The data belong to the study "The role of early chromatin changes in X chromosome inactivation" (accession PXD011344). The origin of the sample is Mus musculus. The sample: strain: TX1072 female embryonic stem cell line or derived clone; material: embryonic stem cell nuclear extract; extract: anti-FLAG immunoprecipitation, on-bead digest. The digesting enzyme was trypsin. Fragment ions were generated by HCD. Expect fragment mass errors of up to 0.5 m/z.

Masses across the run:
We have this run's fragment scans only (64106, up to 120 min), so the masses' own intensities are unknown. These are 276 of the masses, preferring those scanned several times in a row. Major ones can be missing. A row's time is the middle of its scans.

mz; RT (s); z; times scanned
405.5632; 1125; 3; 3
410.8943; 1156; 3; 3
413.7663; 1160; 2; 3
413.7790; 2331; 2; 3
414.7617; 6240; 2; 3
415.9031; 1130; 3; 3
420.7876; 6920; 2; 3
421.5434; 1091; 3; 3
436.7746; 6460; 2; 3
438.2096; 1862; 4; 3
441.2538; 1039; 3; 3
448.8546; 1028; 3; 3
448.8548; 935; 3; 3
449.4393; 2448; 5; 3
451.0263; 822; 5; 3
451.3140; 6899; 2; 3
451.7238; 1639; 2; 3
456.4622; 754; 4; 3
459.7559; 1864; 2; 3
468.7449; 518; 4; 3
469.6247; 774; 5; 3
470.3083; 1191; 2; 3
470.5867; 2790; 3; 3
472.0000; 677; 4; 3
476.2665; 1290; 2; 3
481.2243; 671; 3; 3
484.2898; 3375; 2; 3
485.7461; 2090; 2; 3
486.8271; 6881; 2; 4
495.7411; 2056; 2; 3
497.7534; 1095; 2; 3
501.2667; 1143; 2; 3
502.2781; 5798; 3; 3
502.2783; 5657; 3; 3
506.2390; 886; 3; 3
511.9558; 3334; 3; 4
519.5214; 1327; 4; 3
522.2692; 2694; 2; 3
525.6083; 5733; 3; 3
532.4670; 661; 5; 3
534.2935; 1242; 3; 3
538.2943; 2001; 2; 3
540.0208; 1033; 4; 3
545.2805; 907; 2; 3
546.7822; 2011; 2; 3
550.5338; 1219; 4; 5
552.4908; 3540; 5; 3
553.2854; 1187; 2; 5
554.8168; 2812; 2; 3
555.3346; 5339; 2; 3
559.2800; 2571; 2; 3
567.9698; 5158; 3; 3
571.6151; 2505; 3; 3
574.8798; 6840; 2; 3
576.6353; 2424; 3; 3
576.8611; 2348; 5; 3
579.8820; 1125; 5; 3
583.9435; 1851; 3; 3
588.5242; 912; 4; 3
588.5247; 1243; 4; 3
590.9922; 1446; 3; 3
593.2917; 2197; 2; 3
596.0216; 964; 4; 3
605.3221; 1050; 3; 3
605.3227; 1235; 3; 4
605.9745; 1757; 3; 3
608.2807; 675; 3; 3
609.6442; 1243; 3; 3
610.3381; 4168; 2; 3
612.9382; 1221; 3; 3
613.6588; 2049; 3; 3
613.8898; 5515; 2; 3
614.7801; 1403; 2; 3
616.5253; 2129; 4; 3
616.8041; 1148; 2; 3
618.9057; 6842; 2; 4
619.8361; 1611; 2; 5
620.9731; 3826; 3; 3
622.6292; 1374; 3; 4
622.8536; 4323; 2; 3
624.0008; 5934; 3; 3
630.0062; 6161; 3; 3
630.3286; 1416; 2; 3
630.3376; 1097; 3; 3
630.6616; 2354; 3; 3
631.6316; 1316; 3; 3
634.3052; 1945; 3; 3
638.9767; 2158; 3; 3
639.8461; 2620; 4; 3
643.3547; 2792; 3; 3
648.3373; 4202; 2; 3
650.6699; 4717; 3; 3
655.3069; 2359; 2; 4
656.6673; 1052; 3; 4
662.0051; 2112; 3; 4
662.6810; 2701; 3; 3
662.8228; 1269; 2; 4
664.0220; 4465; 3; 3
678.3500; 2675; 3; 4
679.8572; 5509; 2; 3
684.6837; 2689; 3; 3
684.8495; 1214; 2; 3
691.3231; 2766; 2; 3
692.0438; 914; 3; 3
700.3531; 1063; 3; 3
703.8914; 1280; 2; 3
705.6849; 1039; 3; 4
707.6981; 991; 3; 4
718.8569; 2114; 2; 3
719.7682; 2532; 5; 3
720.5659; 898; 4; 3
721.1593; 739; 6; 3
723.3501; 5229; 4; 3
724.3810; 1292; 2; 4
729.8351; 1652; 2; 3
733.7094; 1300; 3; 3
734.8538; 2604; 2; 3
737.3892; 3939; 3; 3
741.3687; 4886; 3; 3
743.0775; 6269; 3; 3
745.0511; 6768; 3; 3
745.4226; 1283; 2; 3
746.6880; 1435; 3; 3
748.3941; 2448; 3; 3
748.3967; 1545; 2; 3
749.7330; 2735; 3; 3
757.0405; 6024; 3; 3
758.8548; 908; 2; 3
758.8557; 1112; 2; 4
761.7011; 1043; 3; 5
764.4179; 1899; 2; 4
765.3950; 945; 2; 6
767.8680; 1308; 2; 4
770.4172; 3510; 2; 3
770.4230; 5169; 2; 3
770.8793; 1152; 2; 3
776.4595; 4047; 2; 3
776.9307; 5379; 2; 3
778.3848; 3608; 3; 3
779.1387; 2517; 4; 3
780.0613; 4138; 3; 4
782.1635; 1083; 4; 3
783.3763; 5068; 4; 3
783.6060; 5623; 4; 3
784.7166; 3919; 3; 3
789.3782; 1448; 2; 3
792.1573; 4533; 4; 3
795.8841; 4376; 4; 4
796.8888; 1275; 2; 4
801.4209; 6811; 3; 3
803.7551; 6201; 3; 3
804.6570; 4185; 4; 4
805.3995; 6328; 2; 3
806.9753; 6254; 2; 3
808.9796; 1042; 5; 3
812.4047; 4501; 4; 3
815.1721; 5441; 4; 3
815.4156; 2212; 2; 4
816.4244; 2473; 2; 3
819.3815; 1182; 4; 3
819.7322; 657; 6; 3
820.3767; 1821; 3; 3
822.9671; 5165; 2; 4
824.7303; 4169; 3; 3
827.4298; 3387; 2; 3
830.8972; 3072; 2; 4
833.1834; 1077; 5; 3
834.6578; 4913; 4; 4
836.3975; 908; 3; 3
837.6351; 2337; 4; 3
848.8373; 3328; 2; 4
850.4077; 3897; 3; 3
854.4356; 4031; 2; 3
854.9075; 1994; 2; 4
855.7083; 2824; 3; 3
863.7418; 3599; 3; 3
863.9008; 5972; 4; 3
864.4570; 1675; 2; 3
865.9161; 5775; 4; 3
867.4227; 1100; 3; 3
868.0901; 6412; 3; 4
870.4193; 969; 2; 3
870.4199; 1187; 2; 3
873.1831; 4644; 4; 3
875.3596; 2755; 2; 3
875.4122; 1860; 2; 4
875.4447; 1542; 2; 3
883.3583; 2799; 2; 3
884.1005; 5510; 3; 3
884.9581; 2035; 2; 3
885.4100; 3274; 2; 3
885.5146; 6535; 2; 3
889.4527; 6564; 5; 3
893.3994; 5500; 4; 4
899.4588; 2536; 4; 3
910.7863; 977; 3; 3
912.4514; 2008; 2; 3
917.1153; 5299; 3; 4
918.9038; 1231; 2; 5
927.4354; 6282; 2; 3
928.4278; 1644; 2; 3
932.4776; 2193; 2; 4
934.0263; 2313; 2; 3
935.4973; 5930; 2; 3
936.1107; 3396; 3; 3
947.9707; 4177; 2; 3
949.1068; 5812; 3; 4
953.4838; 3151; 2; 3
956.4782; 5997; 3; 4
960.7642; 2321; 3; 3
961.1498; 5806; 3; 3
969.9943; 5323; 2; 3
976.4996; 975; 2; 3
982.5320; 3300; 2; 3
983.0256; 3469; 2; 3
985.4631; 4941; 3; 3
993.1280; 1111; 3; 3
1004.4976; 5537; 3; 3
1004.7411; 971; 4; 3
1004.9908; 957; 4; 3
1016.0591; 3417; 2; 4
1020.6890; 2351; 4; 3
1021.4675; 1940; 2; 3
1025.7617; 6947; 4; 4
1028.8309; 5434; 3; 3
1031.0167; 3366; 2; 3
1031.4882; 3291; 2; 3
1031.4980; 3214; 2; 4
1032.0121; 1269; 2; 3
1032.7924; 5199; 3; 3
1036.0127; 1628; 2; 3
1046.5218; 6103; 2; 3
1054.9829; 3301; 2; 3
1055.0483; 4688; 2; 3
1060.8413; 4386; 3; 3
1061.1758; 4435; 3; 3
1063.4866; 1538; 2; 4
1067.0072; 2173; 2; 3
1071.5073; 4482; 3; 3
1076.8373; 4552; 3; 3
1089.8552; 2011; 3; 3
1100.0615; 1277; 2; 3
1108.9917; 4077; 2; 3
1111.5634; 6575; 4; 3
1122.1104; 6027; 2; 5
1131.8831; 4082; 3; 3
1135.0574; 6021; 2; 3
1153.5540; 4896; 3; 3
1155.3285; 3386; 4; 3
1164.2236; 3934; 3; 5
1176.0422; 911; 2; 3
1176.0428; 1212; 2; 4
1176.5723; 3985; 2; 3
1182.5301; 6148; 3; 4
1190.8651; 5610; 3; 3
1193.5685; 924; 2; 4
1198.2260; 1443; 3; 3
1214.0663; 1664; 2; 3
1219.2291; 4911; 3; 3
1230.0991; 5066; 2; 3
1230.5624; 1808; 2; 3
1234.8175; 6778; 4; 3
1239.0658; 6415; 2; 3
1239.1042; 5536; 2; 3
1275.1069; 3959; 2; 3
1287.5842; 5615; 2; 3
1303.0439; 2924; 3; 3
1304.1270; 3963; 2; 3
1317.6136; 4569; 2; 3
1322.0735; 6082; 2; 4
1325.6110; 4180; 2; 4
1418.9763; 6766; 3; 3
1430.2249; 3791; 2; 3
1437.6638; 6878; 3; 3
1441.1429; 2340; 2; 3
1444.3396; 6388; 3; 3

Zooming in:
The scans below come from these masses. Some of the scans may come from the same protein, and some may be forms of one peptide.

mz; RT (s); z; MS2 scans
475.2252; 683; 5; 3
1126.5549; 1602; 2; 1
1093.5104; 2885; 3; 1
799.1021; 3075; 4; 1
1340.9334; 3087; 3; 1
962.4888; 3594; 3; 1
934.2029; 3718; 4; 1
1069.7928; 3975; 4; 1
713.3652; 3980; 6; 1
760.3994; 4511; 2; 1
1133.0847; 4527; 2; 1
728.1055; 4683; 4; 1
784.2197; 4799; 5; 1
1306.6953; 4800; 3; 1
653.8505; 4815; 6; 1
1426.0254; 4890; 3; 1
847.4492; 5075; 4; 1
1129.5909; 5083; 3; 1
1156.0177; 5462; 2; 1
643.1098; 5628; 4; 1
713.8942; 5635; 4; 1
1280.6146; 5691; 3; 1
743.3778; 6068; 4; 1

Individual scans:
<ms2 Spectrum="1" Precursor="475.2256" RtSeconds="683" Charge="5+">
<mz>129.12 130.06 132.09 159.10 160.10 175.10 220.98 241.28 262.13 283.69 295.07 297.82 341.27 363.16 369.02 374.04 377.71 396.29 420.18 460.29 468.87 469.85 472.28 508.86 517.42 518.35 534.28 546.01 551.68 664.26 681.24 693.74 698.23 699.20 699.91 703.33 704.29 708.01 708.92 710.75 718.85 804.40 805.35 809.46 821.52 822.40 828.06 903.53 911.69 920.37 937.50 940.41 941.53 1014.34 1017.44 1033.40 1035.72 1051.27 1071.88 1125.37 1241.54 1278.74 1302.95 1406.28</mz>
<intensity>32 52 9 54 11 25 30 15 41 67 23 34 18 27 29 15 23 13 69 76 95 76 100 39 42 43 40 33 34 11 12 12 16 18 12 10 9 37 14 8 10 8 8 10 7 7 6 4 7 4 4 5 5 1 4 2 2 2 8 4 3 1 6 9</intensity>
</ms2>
Putative IDs:
1) GNREHSKQPNEHHTWNGTSR 0.99
From: Membrane-associated guanylate kinase, WW and PDZ domain-containing protein 1 (Magi1, Q6RHR9)
Annotation: y4 at 420.18, immonium W at 159.10, y2 at 262.13, y5 at 534.28, b12(2+) at 708.01, b5(2+) at 297.82, b14(3+) at 551.68, y3 at 363.16, y1 at 175.10, b6(2+) at 341.27, b7-18(2+) at 396.29, b6 at 681.24, b6-17 at 664.26, y6-17 at 703.33, b7 at 809.46, y7-17 at 804.40, y7 at 821.52, y8-18 at 940.41, b9-17 at 1017.44, b8 at 937.50

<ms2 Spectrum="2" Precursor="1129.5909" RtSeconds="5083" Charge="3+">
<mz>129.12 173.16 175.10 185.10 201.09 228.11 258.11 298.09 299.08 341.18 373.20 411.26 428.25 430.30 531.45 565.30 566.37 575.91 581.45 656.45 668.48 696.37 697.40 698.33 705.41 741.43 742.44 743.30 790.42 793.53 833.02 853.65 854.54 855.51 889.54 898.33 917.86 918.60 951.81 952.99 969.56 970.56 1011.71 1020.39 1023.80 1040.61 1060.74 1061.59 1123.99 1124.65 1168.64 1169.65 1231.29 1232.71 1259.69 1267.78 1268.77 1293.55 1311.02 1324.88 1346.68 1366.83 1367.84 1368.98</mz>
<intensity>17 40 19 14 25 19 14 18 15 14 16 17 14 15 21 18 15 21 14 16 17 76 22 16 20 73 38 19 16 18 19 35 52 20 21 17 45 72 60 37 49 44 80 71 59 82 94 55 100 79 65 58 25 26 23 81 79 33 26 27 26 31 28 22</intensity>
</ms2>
Putative IDs:
1) RHSLAMPGETVLNGNQEWVVQADLPLTAAIR 0.99
From: Kazrin (Kazn, Q69ZS8)
Annotation: b19(2+) at 1060.74, y10 at 1040.61, y12 at 1267.78, y12 M+1 at 1268.77, b6 at 696.37, y7 at 741.43, y11 at 1168.64, y11 M+1 at 1169.65, y8 at 854.54, y9 at 969.56, b17(2+) at 917.86, y7 M+1 at 742.44, b16(2+) at 853.65, y13 at 1366.83, y13 M+1 at 1367.84, y25(2+) at 1346.68, b6 M+1 at 697.40, y5 at 531.45, y8 M+1 at 855.51, y1 at 175.10, b7 at 793.53, b5 at 565.30, a1 at 129.12, y4 at 430.30, y3-18 at 341.18

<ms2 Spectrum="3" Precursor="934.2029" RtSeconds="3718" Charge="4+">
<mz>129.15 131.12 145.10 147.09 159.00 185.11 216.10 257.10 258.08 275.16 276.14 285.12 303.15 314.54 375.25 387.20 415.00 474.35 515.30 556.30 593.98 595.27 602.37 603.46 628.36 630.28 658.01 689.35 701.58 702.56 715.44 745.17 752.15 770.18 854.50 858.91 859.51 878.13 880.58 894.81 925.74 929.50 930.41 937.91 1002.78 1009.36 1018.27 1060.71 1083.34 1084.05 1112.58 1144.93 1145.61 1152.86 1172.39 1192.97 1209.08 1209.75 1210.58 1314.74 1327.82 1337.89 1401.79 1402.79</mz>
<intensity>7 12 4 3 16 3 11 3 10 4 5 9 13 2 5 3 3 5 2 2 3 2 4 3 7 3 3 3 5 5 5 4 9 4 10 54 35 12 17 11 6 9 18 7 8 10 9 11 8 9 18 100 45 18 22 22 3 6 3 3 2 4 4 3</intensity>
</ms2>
Putative IDs:
1) SAGSPSSDQDEKQLGQDESTAITSEQNDILKVVEK 0.98
From: Protein PRRC2C (Prrc2c, Q3TLH4)
Annotation: y31(3+) at 1144.93, y33(3+) at 1192.97, b12-17 at 1172.39, y21(2+) at 1152.86, b18(2+) at 930.41, y30(3+) at 1112.58, b2 at 159.00, b4 at 303.15, a2 at 131.12, b3 at 216.10, y16(2+) at 894.81, y2-18 at 258.08, y13(2+) at 752.15, b4-18 at 285.12, y18(2+) at 1002.78, y29(3+) at 1083.34, y17(2+) at 937.91, y1-18 at 129.15, y3 at 375.25, y6 at 715.44, y2 at 276.14, y4 at 474.35, a4 at 275.16, y5 at 602.37, y1 at 147.09, y11(2+) at 658.01, y22(2+) at 1209.08, y11 at 1314.74, b8 at 689.35, y7(2+) at 415.00, b12(2+) at 595.27, b7-18 at 556.30

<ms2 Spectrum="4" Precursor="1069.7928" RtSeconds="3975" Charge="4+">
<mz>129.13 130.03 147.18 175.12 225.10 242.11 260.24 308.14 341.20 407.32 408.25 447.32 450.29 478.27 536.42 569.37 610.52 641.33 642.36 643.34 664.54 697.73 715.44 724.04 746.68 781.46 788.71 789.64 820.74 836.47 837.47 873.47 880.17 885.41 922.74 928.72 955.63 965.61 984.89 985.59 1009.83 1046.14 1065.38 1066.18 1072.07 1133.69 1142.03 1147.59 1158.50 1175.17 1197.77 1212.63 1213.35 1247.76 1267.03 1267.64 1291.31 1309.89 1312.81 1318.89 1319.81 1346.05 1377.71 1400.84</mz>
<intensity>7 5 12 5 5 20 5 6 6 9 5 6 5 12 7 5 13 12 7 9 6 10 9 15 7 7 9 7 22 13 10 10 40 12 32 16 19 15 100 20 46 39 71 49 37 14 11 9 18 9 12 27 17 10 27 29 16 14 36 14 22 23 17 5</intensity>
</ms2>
Putative IDs:
1) IQVHYYEDGNVQLVSHKDIQDSLTVSNEVQ(+0.98)TAKEFIK 0.90
2) IQVHYYEDGNVQLVSHKDIQDSLTVSN(+0.98)EVQTAKEFIK 0.05
The doubt is over which residue is modified.
From: F-actin-capping protein subunit alpha-2 (Capza2, P47754)
Annotation, taking the likeliest candidate: p-18(4+) at 1065.38, y34(3+) at 1312.81, y32(3+) at 1212.63, y33(3+) at 1267.03, y35(3+) at 1346.05, b2 at 242.11, y17(2+) or b25-18(3+) at 955.63, y31(3+) at 1158.50, y12-17 or b36(3+) at 1377.71, b24(3+) at 928.72, y8 at 965.61, b12(2+) at 724.04, y23(2+) at 1309.89, y20(2+) at 1133.69, y7 at 836.47, b10(2+) at 610.52, y21(2+) at 1197.77, b4 at 478.27, b5 at 641.33, y1 at 147.18, b33(3+) at 1247.76, b15(2+) or y23(3+) at 873.47, b20-18(2+) at 1175.17, y3 at 407.32, b30(3+) at 1147.59, y1-18 at 129.13, y4 at 536.42, b3 at 341.20, y5 at 664.54, y2 at 260.24, a4 at 450.29, b2-17 at 225.10

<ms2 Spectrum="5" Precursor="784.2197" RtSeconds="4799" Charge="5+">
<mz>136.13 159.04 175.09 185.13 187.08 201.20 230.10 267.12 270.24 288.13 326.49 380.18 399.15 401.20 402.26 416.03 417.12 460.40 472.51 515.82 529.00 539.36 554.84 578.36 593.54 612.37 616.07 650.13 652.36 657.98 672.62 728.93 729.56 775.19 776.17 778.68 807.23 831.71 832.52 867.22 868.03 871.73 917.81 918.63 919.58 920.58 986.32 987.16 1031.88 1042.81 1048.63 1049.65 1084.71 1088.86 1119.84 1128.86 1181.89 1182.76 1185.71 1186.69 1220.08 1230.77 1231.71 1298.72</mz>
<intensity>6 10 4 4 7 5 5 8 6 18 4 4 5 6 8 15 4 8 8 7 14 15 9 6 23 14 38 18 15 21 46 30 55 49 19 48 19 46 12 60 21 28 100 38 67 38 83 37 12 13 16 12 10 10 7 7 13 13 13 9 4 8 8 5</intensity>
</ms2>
Putative IDs:
1) TGELPHLRNPDILVGENDLTALSYLHEPAVLHNLR 0.99
From: Unconventional myosin-Va (Myo5a, Q99104)
Annotation: y16(2+) at 917.81, b18(2+) at 986.32, y8 at 919.58, y15(2+) at 867.22, y13(2+) at 775.19, b14(2+) at 778.68, b12(2+) at 672.62, y14(2+) at 831.71, y8 M+1 at 920.58, b11(2+) at 616.07, b13(2+) at 728.93, b16(2+) at 871.73, y10(2+) at 593.54, b18(3+) at 657.98, b15(2+) at 807.23, y11(2+) or y17(3+) at 650.13, b3 or y2 at 288.13, y9 at 1048.63, y4 at 539.36, y5 at 652.36, y10 at 1185.71, b19(2+) at 1042.81, y21(2+) at 1181.89, y18(2+) at 1031.88, y9 M+1 at 1049.65, y19(2+) at 1088.86, b2 at 159.04, y10 M+1 at 1186.69, y3 at 402.26, b11 at 1230.77, y8(2+) at 460.40, b21(2+) at 1128.86, b21-18(2+) at 1119.84, b4 at 401.20, immonium Y at 136.13, y11 at 1298.72, b4(2+) at 201.20, y1 at 175.09

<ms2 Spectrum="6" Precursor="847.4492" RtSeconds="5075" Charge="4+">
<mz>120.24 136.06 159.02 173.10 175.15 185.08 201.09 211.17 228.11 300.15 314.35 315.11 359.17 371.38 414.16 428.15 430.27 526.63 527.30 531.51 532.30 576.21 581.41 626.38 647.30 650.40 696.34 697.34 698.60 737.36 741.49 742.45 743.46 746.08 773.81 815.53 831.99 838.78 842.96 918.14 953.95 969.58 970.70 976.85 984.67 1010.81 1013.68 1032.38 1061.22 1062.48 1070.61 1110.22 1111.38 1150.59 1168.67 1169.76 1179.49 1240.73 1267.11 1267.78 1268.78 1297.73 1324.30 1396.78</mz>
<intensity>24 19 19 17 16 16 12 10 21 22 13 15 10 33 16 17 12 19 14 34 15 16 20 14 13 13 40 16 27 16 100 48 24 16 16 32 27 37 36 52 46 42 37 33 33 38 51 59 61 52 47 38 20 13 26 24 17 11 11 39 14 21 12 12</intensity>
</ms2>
Same neutral mass as scan 2, at another charge and at about the same time. Recurring here: scan 2's b17(2+), y1, y4, y5, y7, y9, y11 and y12.
Putative IDs:
1) RHSLAMPGETVLNGNQEWVVQADLPLTAAIR 0.99
From: Kazrin (Kazn, Q69ZS8)
Annotation: y7 at 741.49, b17(2+) at 918.14, y7 M+1 at 742.45, y9 at 969.58, b6 at 696.34, y12 at 1267.78, b20(2+) at 1110.22, p-18(4+) at 842.96, y5 at 531.51, y7(2+) at 371.38, y11 at 1168.67, y11 M+1 at 1169.76, y24(2+) at 1297.73, immonium W at 159.02, b15(3+) at 526.63, b11 at 1179.49, b6 M+1 at 697.34, y1 at 175.15, y6-18 at 626.38, y12 M+1 at 1268.78, y11-18 at 1150.59, y4 at 430.27, b23(2+) at 1267.11, y3 at 359.17

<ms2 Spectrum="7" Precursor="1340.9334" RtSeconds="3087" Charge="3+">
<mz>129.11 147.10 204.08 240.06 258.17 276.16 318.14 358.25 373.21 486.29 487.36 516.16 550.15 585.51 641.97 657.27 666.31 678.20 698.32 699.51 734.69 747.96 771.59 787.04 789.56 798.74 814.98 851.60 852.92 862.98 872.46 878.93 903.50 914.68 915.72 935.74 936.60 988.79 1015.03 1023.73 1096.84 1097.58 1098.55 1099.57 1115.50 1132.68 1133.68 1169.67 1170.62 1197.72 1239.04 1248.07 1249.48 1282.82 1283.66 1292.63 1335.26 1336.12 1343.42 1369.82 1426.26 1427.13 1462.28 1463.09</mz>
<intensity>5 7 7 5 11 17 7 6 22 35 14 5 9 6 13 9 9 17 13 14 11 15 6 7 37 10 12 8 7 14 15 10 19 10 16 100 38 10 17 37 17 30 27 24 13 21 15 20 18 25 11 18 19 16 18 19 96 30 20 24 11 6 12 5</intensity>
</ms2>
Putative IDs:
1) RTDSTHSSNESEYTFSSEFAETEDIAPRTEEPIEK with an M+1 precursor 0.50
From: Unconventional myosin-Va (Myo5a, Q99104), if the peptide is right
Annotation: b14-18(2+) at 789.56, b18(2+) at 1023.73, y4 at 486.29, b24(2+) at 1369.82, b3 at 373.21, b20(2+) at 1132.68, y10 at 1169.67, y10 M+1 at 1170.62, b19(2+) at 1096.84, y2 at 276.16, y11 at 1282.82, b16(2+) at 915.72, b8 at 872.46, b13(2+) at 747.96, y12(2+) at 699.51, y4 M+1 at 487.36, b10 at 1115.50, y11(2+) at 641.97, b6 at 698.32, b25(2+) at 1426.26, b2 at 258.17, y15(2+) at 878.93, b14(2+) or b21(3+) at 798.74, y16(2+) at 914.68, b12(2+) at 666.31, y9(2+) at 550.15, y1 at 147.10, y10(2+) at 585.51, b2-18 at 240.06

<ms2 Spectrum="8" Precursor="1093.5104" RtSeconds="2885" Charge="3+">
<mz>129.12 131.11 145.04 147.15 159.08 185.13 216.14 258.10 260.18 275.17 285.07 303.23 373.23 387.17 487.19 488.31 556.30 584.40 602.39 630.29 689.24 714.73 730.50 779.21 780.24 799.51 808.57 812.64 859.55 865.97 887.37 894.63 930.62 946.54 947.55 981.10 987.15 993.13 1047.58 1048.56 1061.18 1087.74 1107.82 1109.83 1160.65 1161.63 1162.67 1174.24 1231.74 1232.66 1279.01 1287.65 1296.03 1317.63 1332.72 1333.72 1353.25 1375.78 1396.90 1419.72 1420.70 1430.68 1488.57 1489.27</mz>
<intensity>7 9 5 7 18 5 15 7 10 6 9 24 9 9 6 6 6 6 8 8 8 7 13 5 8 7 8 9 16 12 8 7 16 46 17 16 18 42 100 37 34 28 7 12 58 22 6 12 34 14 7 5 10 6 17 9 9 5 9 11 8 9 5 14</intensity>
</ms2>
Against scan 3, the neutral mass is about 455.27 Da lighter. Recurring here: scan 3's b2, b3, b4, b8, b18(2+) and y1. Shifted by that mass, divided by the ion's charge: that scan's y6 to 260.18 (y2 here), y11 to 859.55 (y7 here), y31(3+) to 993.13 (y27(3+) here).
Putative IDs:
1) SAGSPSSDQDEKQLGQDESTAITSEQNDILK 0.99
From: Protein PRRC2C (Prrc2c, Q3TLH4)
Annotation: y9 at 1047.58, y10 at 1160.65, y8 at 946.54, y27(3+) at 993.13, y9 M+1 at 1048.56, y11 at 1231.74, p-18(3+) at 1087.74, b4 at 303.23, y10 M+1 at 1161.63, b2 at 159.08, y12 at 1332.72, y8 M+1 at 947.55, b18(2+) at 930.62, y7 at 859.55, b3 at 216.14, y11 M+1 at 1232.66, y6 at 730.50, y20(2+) at 1109.83, b17(2+) at 865.97, y21(2+) at 1174.24, y13 at 1419.72, y2 at 260.18, y23(2+) at 1296.03, y25(2+) at 1396.90, y12 M+1 at 1333.72, a2 at 131.11, y24(2+) at 1353.25, b14 at 1430.68, y3 at 373.23, b4-18 at 285.07, y5 at 602.39, b16(2+) at 808.57, b8 at 689.24, y13 M+1 at 1420.70, y1-18 at 129.12, y1 at 147.15, b6 at 487.19, y5-18 at 584.40, a4 at 275.17, b13 at 1317.63, b7-18 at 556.30

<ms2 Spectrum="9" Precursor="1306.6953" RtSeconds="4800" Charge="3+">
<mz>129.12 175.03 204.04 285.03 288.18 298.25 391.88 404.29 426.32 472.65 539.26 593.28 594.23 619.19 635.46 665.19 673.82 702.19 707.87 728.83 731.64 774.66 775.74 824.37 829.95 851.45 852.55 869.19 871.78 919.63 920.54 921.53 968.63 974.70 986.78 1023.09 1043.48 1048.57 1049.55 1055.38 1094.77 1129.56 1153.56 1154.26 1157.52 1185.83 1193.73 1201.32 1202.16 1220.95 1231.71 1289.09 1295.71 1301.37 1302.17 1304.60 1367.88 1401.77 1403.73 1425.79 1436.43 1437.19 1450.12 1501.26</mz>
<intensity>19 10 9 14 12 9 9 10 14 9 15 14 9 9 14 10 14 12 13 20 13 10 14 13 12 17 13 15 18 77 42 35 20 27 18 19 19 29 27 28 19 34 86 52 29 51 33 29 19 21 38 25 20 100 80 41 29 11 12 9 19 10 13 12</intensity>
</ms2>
Putative IDs:
1) TGELPHLRNPDILVGENDLTALSYLHEPAVLHNLR with an M+1 precursor 0.60
2) TGELPHLRN(+0.98)PDILVGENDLTALSYLHEPAVLHNLR 0.15
3) TGELPHLRNPDILVGEN(+0.98)DLTALSYLHEPAVLHNLR 0.05
From: Unconventional myosin-Va (Myo5a, Q99104)
Annotation, taking the likeliest candidate: b24-18(2+) at 1301.37, y20(2+) at 1153.56, y8 at 919.63, y10 at 1185.83, y8 M+1 at 920.54, y9 at 1048.57, b16(2+) at 871.78, y4 at 539.26, b6 or y5-17 at 635.46, y12(2+) at 731.64, y2 or b3 at 288.18, y25(2+) at 1401.77, y1 at 175.03

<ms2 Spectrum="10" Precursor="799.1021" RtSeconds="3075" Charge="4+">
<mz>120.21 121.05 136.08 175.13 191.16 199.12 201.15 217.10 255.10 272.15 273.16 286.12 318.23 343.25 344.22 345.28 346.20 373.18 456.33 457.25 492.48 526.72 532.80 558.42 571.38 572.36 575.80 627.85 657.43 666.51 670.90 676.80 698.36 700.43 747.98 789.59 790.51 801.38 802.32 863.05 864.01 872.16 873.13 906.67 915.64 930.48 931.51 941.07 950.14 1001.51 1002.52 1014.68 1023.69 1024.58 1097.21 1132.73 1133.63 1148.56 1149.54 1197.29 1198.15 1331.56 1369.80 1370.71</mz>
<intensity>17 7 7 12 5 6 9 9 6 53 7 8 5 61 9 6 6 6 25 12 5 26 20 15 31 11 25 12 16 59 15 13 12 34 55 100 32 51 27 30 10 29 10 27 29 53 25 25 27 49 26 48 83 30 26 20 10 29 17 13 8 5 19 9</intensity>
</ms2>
Putative IDs:
1) RTDSTHSSNESEYTFSSEFAETEDIAPR 0.99
From: Unconventional myosin-Va (Myo5a, Q99104)
Annotation: b14-18(2+) at 789.59, b18(2+) at 1023.69, y3 at 343.25, b12(2+) at 666.51, b13(2+) at 747.98, y2 at 272.15, y8 at 930.48, y7 at 801.38, y9 at 1001.51, b18-18(2+) at 1014.68, y6 at 700.43, y5 at 571.38, b15-18(2+) at 863.05, y10 at 1148.56, b16(2+) at 915.64, b15(2+) at 872.16, b17-18(2+) at 950.14, y7 M+1 at 802.32, y9 M+1 at 1002.52, b19(2+) at 1097.21, y8 M+1 at 931.51, y25(3+) at 941.07, y4 at 456.33, b20(2+) at 1132.73, b14(3+) at 532.80, b24(2+) at 1369.80, immonium F at 120.21, y10 M+1 at 1149.54, b10(2+) at 558.42, b21(2+) at 1197.29, b6 at 698.36, y1 at 175.13, y5 M+1 at 572.36, y5(2+) at 286.12, immonium Y at 136.08, y2-17 at 255.10, b3 at 373.18, b12 at 1331.56

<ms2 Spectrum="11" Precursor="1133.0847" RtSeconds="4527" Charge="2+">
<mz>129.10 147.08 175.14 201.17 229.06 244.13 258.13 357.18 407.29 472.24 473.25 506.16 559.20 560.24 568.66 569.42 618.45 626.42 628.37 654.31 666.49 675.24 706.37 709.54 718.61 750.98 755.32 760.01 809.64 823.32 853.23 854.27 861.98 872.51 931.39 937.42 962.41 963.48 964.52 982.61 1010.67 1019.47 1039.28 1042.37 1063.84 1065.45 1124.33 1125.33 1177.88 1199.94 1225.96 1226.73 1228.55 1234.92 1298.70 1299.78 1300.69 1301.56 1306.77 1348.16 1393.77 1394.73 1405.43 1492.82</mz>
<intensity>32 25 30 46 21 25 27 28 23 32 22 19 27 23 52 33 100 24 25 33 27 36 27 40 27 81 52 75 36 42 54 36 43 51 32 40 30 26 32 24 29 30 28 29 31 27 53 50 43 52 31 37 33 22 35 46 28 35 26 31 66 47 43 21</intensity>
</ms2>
Putative IDs:
1) DIQDSLTVSNEVQTAKEFIK 0.99
From: F-actin-capping protein subunit alpha-2 (Capza2, P47754)
Annotation: y12 at 1393.77, p-18(2+) at 1124.33, b7-18 at 755.32, b8 at 872.51, y12 M+1 at 1394.73, a2 at 201.17, b12 at 1301.56, b6-18 or y11(2+) at 654.31, y1-18 at 129.10, y8 at 964.52, b4 at 472.24, y9 at 1063.84, y18(2+) at 1019.47, b3 at 357.18, b5 at 559.20, y11 at 1306.77, y1 at 147.08, y3 at 407.29, y13 at 1492.82, b2 at 229.06

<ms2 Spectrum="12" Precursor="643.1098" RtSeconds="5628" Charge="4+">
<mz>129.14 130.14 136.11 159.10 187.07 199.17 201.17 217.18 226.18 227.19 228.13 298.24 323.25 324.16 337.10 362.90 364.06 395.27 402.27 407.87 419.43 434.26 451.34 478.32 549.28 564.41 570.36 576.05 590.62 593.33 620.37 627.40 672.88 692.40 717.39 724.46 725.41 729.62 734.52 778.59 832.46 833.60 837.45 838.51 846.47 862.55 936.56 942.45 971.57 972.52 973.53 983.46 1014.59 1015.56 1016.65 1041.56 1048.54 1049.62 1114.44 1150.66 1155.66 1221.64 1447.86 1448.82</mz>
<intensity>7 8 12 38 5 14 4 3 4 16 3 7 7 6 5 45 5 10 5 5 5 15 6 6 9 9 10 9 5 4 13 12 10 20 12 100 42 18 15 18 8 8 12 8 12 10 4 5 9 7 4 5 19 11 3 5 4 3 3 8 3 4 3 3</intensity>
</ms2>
Putative IDs:
1) LLAPPEAPGPAPPPAAWVIPGPATGPK 0.99
From: Calmodulin-regulated spectrin-associated protein 3 (Camsap3, Q80VC9)
Annotation: y8 at 724.46, y8(2+) at 362.90, y8 M+1 at 725.41, immonium W at 159.10, b7 at 692.40, b11 at 1014.59, y16(2+) at 778.59, b2 at 227.19, a2 at 199.17, y7 at 627.40, b9 at 846.47, y9 at 837.45, b11 M+1 at 1015.56, y18(2+) at 862.55, b4 at 395.27, y6 at 570.36, y14-17(2+) or y14-18(2+) at 672.88, y1-17 at 130.14, y9 M+1 at 838.51, y1-18 at 129.14, b3 at 298.24, y4 at 402.27, y9(2+) at 419.43, y10 at 936.56, y2-18 at 226.18, b16 M+1 at 1448.82, b16 at 1447.86

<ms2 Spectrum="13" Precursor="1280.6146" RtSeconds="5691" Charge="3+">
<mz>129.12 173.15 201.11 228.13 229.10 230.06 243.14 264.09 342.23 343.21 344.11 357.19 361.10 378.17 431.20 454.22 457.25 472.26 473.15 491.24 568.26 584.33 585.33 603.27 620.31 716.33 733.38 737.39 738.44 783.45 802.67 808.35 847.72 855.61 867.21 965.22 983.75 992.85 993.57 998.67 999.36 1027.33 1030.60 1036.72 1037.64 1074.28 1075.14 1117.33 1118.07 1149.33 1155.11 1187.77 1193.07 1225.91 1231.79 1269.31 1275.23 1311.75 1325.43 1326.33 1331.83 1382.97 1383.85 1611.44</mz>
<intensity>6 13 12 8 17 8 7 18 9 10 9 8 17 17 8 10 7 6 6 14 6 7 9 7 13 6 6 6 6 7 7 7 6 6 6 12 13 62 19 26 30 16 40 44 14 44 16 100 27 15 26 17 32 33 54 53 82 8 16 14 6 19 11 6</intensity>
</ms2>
Putative IDs:
1) SIDDLEEKVAHAKEENLSMHQMLDQTLLELNNM with an M+1 precursor 0.70
2) SIDDLEEKVAHAKEEN(+0.98)LSMHQMLDQTLLELNNM 0.10
3) SIDDLEEKVAHAKEENLSMHQ(+0.98)MLDQTLLELNNM 0.05
From: Isoform 2 of Tropomyosin alpha-1 chain (Tpm1, P58771-2) (or a close relative)
Annotation, taking the likeliest candidate: b29(3+) at 1117.33, b28(3+) at 1074.28, b31(3+) or y20-18(2+) at 1193.07, b26(3+) at 998.67, b24(2+) at 1382.97, y2 at 264.09, y3 at 378.17, y3-17 at 361.10, b23(2+) at 1325.43, y4 at 491.24, a2 at 173.15, y5 at 620.31, b2 at 201.11, b4 at 431.20, b14(2+) at 783.45, y5-17 at 603.27, y4-18 at 473.15, y6 at 733.38, y6-17 at 716.33

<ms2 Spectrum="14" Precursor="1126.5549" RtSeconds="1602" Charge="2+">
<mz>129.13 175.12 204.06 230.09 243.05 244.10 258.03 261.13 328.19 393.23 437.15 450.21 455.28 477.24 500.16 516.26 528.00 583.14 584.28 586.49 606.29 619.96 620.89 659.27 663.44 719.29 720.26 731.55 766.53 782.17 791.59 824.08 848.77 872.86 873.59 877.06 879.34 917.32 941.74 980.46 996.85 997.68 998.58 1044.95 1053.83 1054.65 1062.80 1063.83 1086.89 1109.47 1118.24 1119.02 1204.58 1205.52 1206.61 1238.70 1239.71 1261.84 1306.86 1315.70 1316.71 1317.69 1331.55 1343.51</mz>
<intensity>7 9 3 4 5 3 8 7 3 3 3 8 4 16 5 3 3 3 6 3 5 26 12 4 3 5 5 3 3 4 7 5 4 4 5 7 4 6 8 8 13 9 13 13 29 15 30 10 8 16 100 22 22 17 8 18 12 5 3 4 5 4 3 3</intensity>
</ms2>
Putative IDs:
1) GAELEYESLKRQELESENK 0.99
From: Unconventional myosin-Va (Myo5a, Q99104)
Annotation: y17(2+) at 1062.80, b18(2+) or y17-18(2+) at 1053.83, y4 at 477.24, b3 at 258.03, y2 at 261.13, y14(2+) at 877.06, b5 at 500.16, y2-18 at 243.05, y6 at 719.29, y5 at 606.29, a3 at 230.09, b8 at 879.34, b6 at 663.44

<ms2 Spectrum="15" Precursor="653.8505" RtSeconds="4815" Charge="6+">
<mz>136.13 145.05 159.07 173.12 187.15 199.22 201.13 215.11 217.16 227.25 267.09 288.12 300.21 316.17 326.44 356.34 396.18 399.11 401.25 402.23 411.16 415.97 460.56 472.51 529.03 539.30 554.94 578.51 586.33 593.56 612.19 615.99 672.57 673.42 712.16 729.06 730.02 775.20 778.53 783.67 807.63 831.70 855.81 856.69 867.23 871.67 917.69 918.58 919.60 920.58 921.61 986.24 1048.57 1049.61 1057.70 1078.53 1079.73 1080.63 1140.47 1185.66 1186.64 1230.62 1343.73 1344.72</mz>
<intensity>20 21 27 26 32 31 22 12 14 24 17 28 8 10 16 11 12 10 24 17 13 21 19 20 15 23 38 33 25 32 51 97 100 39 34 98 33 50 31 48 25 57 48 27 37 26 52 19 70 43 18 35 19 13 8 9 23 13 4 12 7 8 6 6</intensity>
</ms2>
Putative IDs:
1) TGELPHLRNPDILVGENDLTALSYLHEPAVLHNLR with an M+1 precursor 0.80
2) TGELPHLRNPDILVGEN(+0.98)DLTALSYLHEPAVLHNLR 0.05
The 1 Da shift has two readings: isotope or deamidation.
From: Unconventional myosin-Va (Myo5a, Q99104)
Annotation, taking the likeliest candidate: b12(2+) at 672.57, b13(2+) or b20(3+) at 729.06, b11(2+) at 615.99, y8 at 919.60, y14(2+) at 831.70, y16(2+) at 917.69, y13(2+) at 775.20, y8 M+1 at 920.58, y15(2+) at 867.23, b18(2+) at 986.24, y10(2+) at 593.56, b14(2+) at 778.53, y2 or b3 at 288.12, b2 at 159.07, b16(2+) at 871.67, b4 at 401.25, y4 at 539.30, y19-18(2+) at 1079.73, immonium Y at 136.13, y8(2+) at 460.56, y9 at 1048.57, y9 M+1 at 1049.61, y10 at 1185.66, b11 at 1230.62, y28(3+) at 1057.70, y10 M+1 at 1186.64, y24(2+) at 1344.72, b12 at 1343.73

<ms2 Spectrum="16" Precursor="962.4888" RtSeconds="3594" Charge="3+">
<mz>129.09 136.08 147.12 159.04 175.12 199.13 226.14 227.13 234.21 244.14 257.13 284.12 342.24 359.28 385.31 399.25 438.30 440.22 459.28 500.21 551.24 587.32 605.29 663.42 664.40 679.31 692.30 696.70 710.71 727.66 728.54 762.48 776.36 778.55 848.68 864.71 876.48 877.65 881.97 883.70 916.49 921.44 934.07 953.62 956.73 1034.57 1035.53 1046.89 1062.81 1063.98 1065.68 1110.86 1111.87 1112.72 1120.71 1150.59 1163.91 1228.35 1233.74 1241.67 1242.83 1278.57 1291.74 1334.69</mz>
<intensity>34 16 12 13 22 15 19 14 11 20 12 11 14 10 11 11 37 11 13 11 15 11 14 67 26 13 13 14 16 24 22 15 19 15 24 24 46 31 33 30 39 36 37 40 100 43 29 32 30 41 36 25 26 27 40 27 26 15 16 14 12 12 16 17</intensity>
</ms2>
Putative IDs:
1) LEERYDDLKEEMTLMLNVPKPGHK 0.99
From: Unconventional myosin-Va (Myo5a, Q99104)
Annotation: p-18(3+) at 956.73, y6 at 663.42, y8 at 876.48, b8 at 1034.57, y10 at 1120.71, y4 at 438.30, b7 at 921.44, y1-18 at 129.09, y22(3+) at 881.97, y8 M+1 at 877.65, b14(2+) at 883.70, b17(2+) at 1062.81, b8 M+1 at 1035.53, y6 M+1 at 664.40, b12(2+) at 776.36, y12 at 1334.69, immonium Y at 136.08, b10 at 1291.74, y11 at 1233.74, y7 at 762.48, y1 at 147.12, y2 at 284.12

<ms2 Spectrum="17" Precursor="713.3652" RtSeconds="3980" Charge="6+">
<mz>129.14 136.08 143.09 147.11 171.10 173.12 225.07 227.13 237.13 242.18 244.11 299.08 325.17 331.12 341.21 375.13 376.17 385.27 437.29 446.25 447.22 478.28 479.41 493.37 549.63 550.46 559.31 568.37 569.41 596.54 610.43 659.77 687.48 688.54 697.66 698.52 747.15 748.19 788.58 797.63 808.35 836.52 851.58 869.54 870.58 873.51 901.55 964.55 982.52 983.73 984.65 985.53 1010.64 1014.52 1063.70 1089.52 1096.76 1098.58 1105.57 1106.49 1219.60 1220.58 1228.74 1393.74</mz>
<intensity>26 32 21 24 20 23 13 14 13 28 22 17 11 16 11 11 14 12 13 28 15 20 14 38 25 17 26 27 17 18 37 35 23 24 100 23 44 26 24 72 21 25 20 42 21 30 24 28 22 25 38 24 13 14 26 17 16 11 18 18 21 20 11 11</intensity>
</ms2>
Compared with scan 4, this peptide measures about 0.99 Da lighter. Recurring here: that scan's b2, b3, b4, b10(2+), y1 and y7.
Putative IDs:
1) IQVHYYEDGNVQLVSHKDIQDSLTVSNEVQTAKEFIK 0.90
From: F-actin-capping protein subunit alpha-2 (Capza2, P47754)
Annotation: y12(2+) at 697.66, y14(2+) at 797.63, y13(2+) or b19(3+) at 747.15, b10(2+) at 610.43, b11(2+) at 659.77, immonium Y at 136.08, b15(2+) or y23(3+) at 873.51, b2 at 242.18, y8 at 964.55, y1-18 at 129.14, y9 or b18(2+) at 1063.70, y7 at 836.52, y1 at 147.11, b10 at 1219.60, b4 at 478.28, b9 at 1105.57, b3 at 341.21, y12 at 1393.74

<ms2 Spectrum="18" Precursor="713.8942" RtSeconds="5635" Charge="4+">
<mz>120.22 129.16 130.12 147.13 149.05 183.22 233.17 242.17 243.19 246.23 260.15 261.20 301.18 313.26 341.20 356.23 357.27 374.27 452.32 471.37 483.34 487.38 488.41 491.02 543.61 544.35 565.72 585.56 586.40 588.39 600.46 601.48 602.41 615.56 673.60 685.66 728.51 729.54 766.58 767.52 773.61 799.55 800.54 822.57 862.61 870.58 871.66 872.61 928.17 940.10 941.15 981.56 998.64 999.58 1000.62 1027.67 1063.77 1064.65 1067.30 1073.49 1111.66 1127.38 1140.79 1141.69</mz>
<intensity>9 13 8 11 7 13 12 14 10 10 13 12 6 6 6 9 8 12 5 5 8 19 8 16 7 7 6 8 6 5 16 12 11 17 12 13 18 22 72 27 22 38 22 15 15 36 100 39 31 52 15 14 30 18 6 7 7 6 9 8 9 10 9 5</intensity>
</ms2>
Putative IDs:
1) DKNLMNSGAKETLEPLIQAAQLLQVK 0.99
From: Unconventional myosin-Va (Myo5a, Q99104)
Annotation: b16(2+) at 871.66, b14(2+) at 766.58, y7 at 799.55, y8 at 870.58, b17(2+) at 928.17, y9 at 998.64, y14-18(2+) at 773.61, y7 M+1 at 800.54, y4 at 487.38, y6 at 728.51, y9 M+1 at 999.58, y5 at 600.46, b16-18(2+) at 862.61, y9-17 at 981.56, y1-18 at 129.16, b19(3+) at 685.66, y3 at 374.27, y1 at 147.13, y2 at 246.23, b21(2+) at 1127.38, y3-18 at 356.23, y10 at 1111.66, y4 M+1 at 488.41, b19(2+) at 1027.67, b3-17 at 341.20, b4 at 471.37

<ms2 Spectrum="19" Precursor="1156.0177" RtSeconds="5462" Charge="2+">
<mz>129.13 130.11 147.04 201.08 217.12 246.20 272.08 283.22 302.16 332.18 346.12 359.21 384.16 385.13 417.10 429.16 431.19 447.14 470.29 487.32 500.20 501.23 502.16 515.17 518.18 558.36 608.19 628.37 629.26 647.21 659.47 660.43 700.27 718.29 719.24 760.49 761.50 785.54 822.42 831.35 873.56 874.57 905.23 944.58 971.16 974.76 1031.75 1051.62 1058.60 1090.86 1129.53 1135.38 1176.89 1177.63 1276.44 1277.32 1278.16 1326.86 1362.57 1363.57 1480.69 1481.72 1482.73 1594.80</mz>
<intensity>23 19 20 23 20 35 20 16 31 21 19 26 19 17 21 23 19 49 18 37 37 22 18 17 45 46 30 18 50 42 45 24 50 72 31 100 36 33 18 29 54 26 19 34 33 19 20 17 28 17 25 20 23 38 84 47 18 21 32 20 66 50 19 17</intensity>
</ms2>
Putative IDs:
1) TDDDAEAICS(-18.01)M(+15.99)CNALTTAQIVK 0.85
From: Unconventional myosin-Va (Myo5a, Q99104)
Annotation: y7 at 760.49, b7 at 718.29, y14 at 1480.69, y8 at 873.56, y14 M+1 at 1481.72, b7-18 at 700.27, b6-18 at 629.26, b4 at 447.14, y5 at 558.36, y6 at 659.47, b5 at 518.18, b6 at 647.21, y4 at 487.32, b5-18 at 500.20, y7 M+1 at 761.50, y2 at 246.20, y9 at 944.58, b7 M+1 at 719.24, b8 at 831.35, y10 at 1058.60, y3 at 359.21, y8 M+1 at 874.57, y6 M+1 at 660.43, b4-18 at 429.16, y1-18 at 129.13, b3 at 332.18, b2 at 217.12, y1 at 147.04, y4-17 at 470.29

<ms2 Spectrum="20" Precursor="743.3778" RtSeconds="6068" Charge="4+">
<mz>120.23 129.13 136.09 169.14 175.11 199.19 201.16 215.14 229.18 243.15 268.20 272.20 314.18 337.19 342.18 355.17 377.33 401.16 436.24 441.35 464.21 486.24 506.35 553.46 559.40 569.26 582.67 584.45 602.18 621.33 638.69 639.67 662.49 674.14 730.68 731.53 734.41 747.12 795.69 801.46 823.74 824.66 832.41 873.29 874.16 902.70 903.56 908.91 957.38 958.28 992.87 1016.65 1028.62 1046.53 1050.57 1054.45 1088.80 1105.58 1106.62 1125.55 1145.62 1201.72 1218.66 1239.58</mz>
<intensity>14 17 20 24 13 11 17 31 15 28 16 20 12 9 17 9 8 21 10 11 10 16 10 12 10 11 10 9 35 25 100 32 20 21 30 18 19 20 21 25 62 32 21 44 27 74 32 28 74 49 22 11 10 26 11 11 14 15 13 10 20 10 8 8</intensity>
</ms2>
Putative IDs:
1) NSAQPAPESGDLPTIEEALQIIHSAEPR 0.99
From: Calmodulin-regulated spectrin-associated protein 3 (Camsap3, Q80VC9)
Annotation: y16(2+) at 902.70, y16(3+) at 602.18, y3 or b4 at 401.16, y10-18 at 1145.62, y13(2+) at 747.12, y2 at 272.20, y3(2+) or b4(2+) at 201.16, y20(2+) at 1088.80, y1 at 175.11, b6 at 569.26, b11 at 1054.45, y18(2+) at 1016.65, y9 at 1050.57, y22(2+) at 1201.72, y5 at 559.40

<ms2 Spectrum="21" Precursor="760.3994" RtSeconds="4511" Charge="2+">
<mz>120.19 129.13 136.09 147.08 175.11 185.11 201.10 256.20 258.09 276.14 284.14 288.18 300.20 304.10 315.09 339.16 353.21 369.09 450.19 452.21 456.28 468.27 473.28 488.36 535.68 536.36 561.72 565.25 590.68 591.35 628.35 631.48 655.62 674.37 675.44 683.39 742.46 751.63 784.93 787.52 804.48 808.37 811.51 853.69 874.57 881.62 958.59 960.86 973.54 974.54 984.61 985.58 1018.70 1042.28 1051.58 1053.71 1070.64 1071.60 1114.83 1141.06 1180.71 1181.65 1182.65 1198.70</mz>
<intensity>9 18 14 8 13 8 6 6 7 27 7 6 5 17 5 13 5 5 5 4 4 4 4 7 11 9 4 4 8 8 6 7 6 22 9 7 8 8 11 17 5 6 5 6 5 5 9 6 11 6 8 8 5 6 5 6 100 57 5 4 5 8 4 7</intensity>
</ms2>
Putative IDs:
1) SSFQPWLGETVLR 0.99
From: Centrosomal protein of 78 kDa (Cep78, Q6IRU7)
Annotation: y9 at 1070.64, y9 M+1 at 1071.60, y6 at 674.37, b3-18 at 304.10, y7 at 787.52, b2 or y1 at 175.11, y9(2+) at 535.68, y8 at 973.54, y6 M+1 at 675.44, immonium F at 120.19, y10-17 at 1181.65, a2 at 147.08, y10 at 1198.70, y4 at 488.36, y8 M+1 at 974.54, y2 at 288.18, y10-18 at 1180.71, b4 at 450.19, y10-17 M+1 at 1182.65

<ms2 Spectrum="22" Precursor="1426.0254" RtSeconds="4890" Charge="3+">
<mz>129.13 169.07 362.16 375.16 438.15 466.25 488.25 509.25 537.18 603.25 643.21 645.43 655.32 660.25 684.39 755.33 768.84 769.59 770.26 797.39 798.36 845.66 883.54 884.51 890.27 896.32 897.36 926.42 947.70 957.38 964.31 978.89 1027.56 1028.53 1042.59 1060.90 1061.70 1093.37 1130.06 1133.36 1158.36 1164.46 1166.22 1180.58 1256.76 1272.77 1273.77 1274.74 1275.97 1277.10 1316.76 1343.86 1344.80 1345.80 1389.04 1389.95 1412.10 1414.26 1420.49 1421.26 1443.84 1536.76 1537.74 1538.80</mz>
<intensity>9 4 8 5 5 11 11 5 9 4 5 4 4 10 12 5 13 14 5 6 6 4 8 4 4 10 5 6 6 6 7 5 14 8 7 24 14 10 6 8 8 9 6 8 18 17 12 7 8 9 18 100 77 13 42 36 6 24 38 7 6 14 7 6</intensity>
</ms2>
Putative IDs:
1) EGAAHAFAQYNLDQFTPVKIEGYEDQVLITEHGDLGNGK with an M+1 precursor 0.65
2) EGAAHAFAQYNLDQFTPVKIEGYEDQ(+0.98)VLITEHGDLGNGK 0.10
From: F-actin-capping protein subunit alpha-2 (Capza2, P47754), if the peptide is right
Annotation, taking the likeliest candidate: b25-18(2+) or b13 at 1389.04, y35(3+) at 1316.76, y10 at 1027.56, b7 at 684.39, b5 at 466.25, y5 at 488.25, y7 at 660.25, b6 at 537.18, y1-18 at 129.13, b23(2+) at 1275.97, y21(2+) at 1158.36, b9 at 883.54, b21(2+) at 1166.22, y9 at 926.42, y8 at 797.39, b8 at 755.33, y4 at 375.16, a6 at 509.25, b9 M+1 at 884.51, y6 at 603.25, b2-18 at 169.07

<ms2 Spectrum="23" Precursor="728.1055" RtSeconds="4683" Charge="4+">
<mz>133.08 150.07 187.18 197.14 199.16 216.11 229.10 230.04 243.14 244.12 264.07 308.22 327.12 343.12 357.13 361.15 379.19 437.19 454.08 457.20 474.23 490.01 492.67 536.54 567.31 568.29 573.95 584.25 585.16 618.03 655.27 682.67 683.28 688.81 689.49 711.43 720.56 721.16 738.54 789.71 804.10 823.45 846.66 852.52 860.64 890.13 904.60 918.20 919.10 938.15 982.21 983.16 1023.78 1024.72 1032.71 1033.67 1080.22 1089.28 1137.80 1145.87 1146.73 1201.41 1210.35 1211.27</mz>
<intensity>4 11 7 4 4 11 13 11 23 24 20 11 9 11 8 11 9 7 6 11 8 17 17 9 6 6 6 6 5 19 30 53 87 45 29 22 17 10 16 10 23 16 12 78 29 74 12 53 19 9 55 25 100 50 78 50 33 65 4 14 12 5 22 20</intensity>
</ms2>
Putative IDs:
1) VAHAKEENLSMHQMLDQTLLELNNM 0.99
From: Isoform 2 of Tropomyosin alpha-1 chain (Tpm1, P58771-2) (or a close relative)
Annotation: b18-18(2+) at 1023.78, b18(2+) at 1032.71, b19(2+) at 1089.28, b17(2+) at 982.21, b16(2+) at 918.20, b18(3+) at 688.81, b19-18(2+) at 1080.22, b17(3+) at 655.27, b15(2+) at 860.64, b14(2+) at 804.10, b21(2+) or b11 at 1210.35, y2 at 264.07, b13(3+) at 492.67, b13(2+) at 738.54, b20(2+) at 1145.87, y7 at 846.66, y3-17 or b4-18 at 361.15, y1 at 150.07, b3 at 308.22, b14(3+) at 536.54, b4 at 379.19, y4-17 at 474.23, y19(2+) at 1137.80

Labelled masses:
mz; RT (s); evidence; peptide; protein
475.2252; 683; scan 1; GNREHSKQPNEHHTWNGTSR; Magi1
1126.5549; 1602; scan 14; GAELEYESLKRQELESENK; Myo5a
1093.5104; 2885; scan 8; SAGSPSSDQDEKQLGQDESTAITSEQNDILK; Prrc2c
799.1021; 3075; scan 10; RTDSTHSSNESEYTFSSEFAETEDIAPR; Myo5a
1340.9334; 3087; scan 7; RTDSTHSSNESEYTFSSEFAETEDIAPRTEEPIEK with an M+1 precursor (uncertain); Myo5a, if the peptide is right
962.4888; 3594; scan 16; LEERYDDLKEEMTLMLNVPKPGHK; Myo5a
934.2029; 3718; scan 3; SAGSPSSDQDEKQLGQDESTAITSEQNDILKVVEK; Prrc2c
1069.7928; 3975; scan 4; IQVHYYEDGNVQLVSHKDIQDSLTVSNEVQ(+0.98)TAKEFIK (site uncertain); Capza2
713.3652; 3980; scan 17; IQVHYYEDGNVQLVSHKDIQDSLTVSNEVQTAKEFIK; Capza2
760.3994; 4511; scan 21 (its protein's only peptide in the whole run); SSFQPWLGETVLR; Cep78 (rests on one peptide)
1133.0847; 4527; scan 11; DIQDSLTVSNEVQTAKEFIK; Capza2
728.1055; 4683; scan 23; VAHAKEENLSMHQMLDQTLLELNNM; Tpm1 (or a close relative)
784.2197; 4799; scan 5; TGELPHLRNPDILVGENDLTALSYLHEPAVLHNLR; Myo5a
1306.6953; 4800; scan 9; TGELPHLRNPDILVGENDLTALSYLHEPAVLHNLR with an M+1 precursor (modification uncertain); Myo5a
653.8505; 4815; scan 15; TGELPHLRNPDILVGENDLTALSYLHEPAVLHNLR with an M+1 precursor (uncertain); Myo5a
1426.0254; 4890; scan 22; EGAAHAFAQYNLDQFTPVKIEGYEDQVLITEHGDLGNGK with an M+1 precursor (uncertain); Capza2, if the peptide is right
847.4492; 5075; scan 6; RHSLAMPGETVLNGNQEWVVQADLPLTAAIR; Kazn
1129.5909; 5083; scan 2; RHSLAMPGETVLNGNQEWVVQADLPLTAAIR; Kazn
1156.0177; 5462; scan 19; TDDDAEAICS(-18.01)M(+15.99)CNALTTAQIVK; Myo5a
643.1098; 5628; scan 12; LLAPPEAPGPAPPPAAWVIPGPATGPK; Camsap3
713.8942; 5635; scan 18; DKNLMNSGAKETLEPLIQAAQLLQVK; Myo5a
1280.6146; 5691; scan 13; SIDDLEEKVAHAKEENLSMHQMLDQTLLELNNM with an M+1 precursor (modification uncertain); Tpm1 (or a close relative)
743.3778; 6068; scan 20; NSAQPAPESGDLPTIEEALQIIHSAEPR; Camsap3

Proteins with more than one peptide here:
- Scans 3 and 8: 2 peptides of Protein PRRC2C (Prrc2c, Q3TLH4). These scans cover residues 186-220 of its 2846 residues.
- Scans 4, 11 and 17: 2 peptides of F-actin-capping protein subunit alpha-2 (Capza2, P47754). These scans cover residues 194-230 of its 286 residues. Scan 22 may belong here too.
- Scans 5, 9, 10, 14, 15, 16, 18 and 19: 6 peptides of Unconventional myosin-Va (Myo5a, Q99104). These scans cover residues 56-90, 1088-1139, 1198-1216, 1730-1755 and 1758-1779 of its 1853 residues. Scan 7 may belong here too.
- Scans 12 and 20: 2 peptides of Calmodulin-regulated spectrin-associated protein 3 (Camsap3, Q80VC9). These scans cover residues 447-474 and 725-751 of its 1252 residues.
- Scans 13 and 23: 2 peptides of Isoform 2 of Tropomyosin alpha-1 chain (Tpm1, P58771-2). These scans cover residues 252-284 of its 284 residues. Each could also come from a close relative.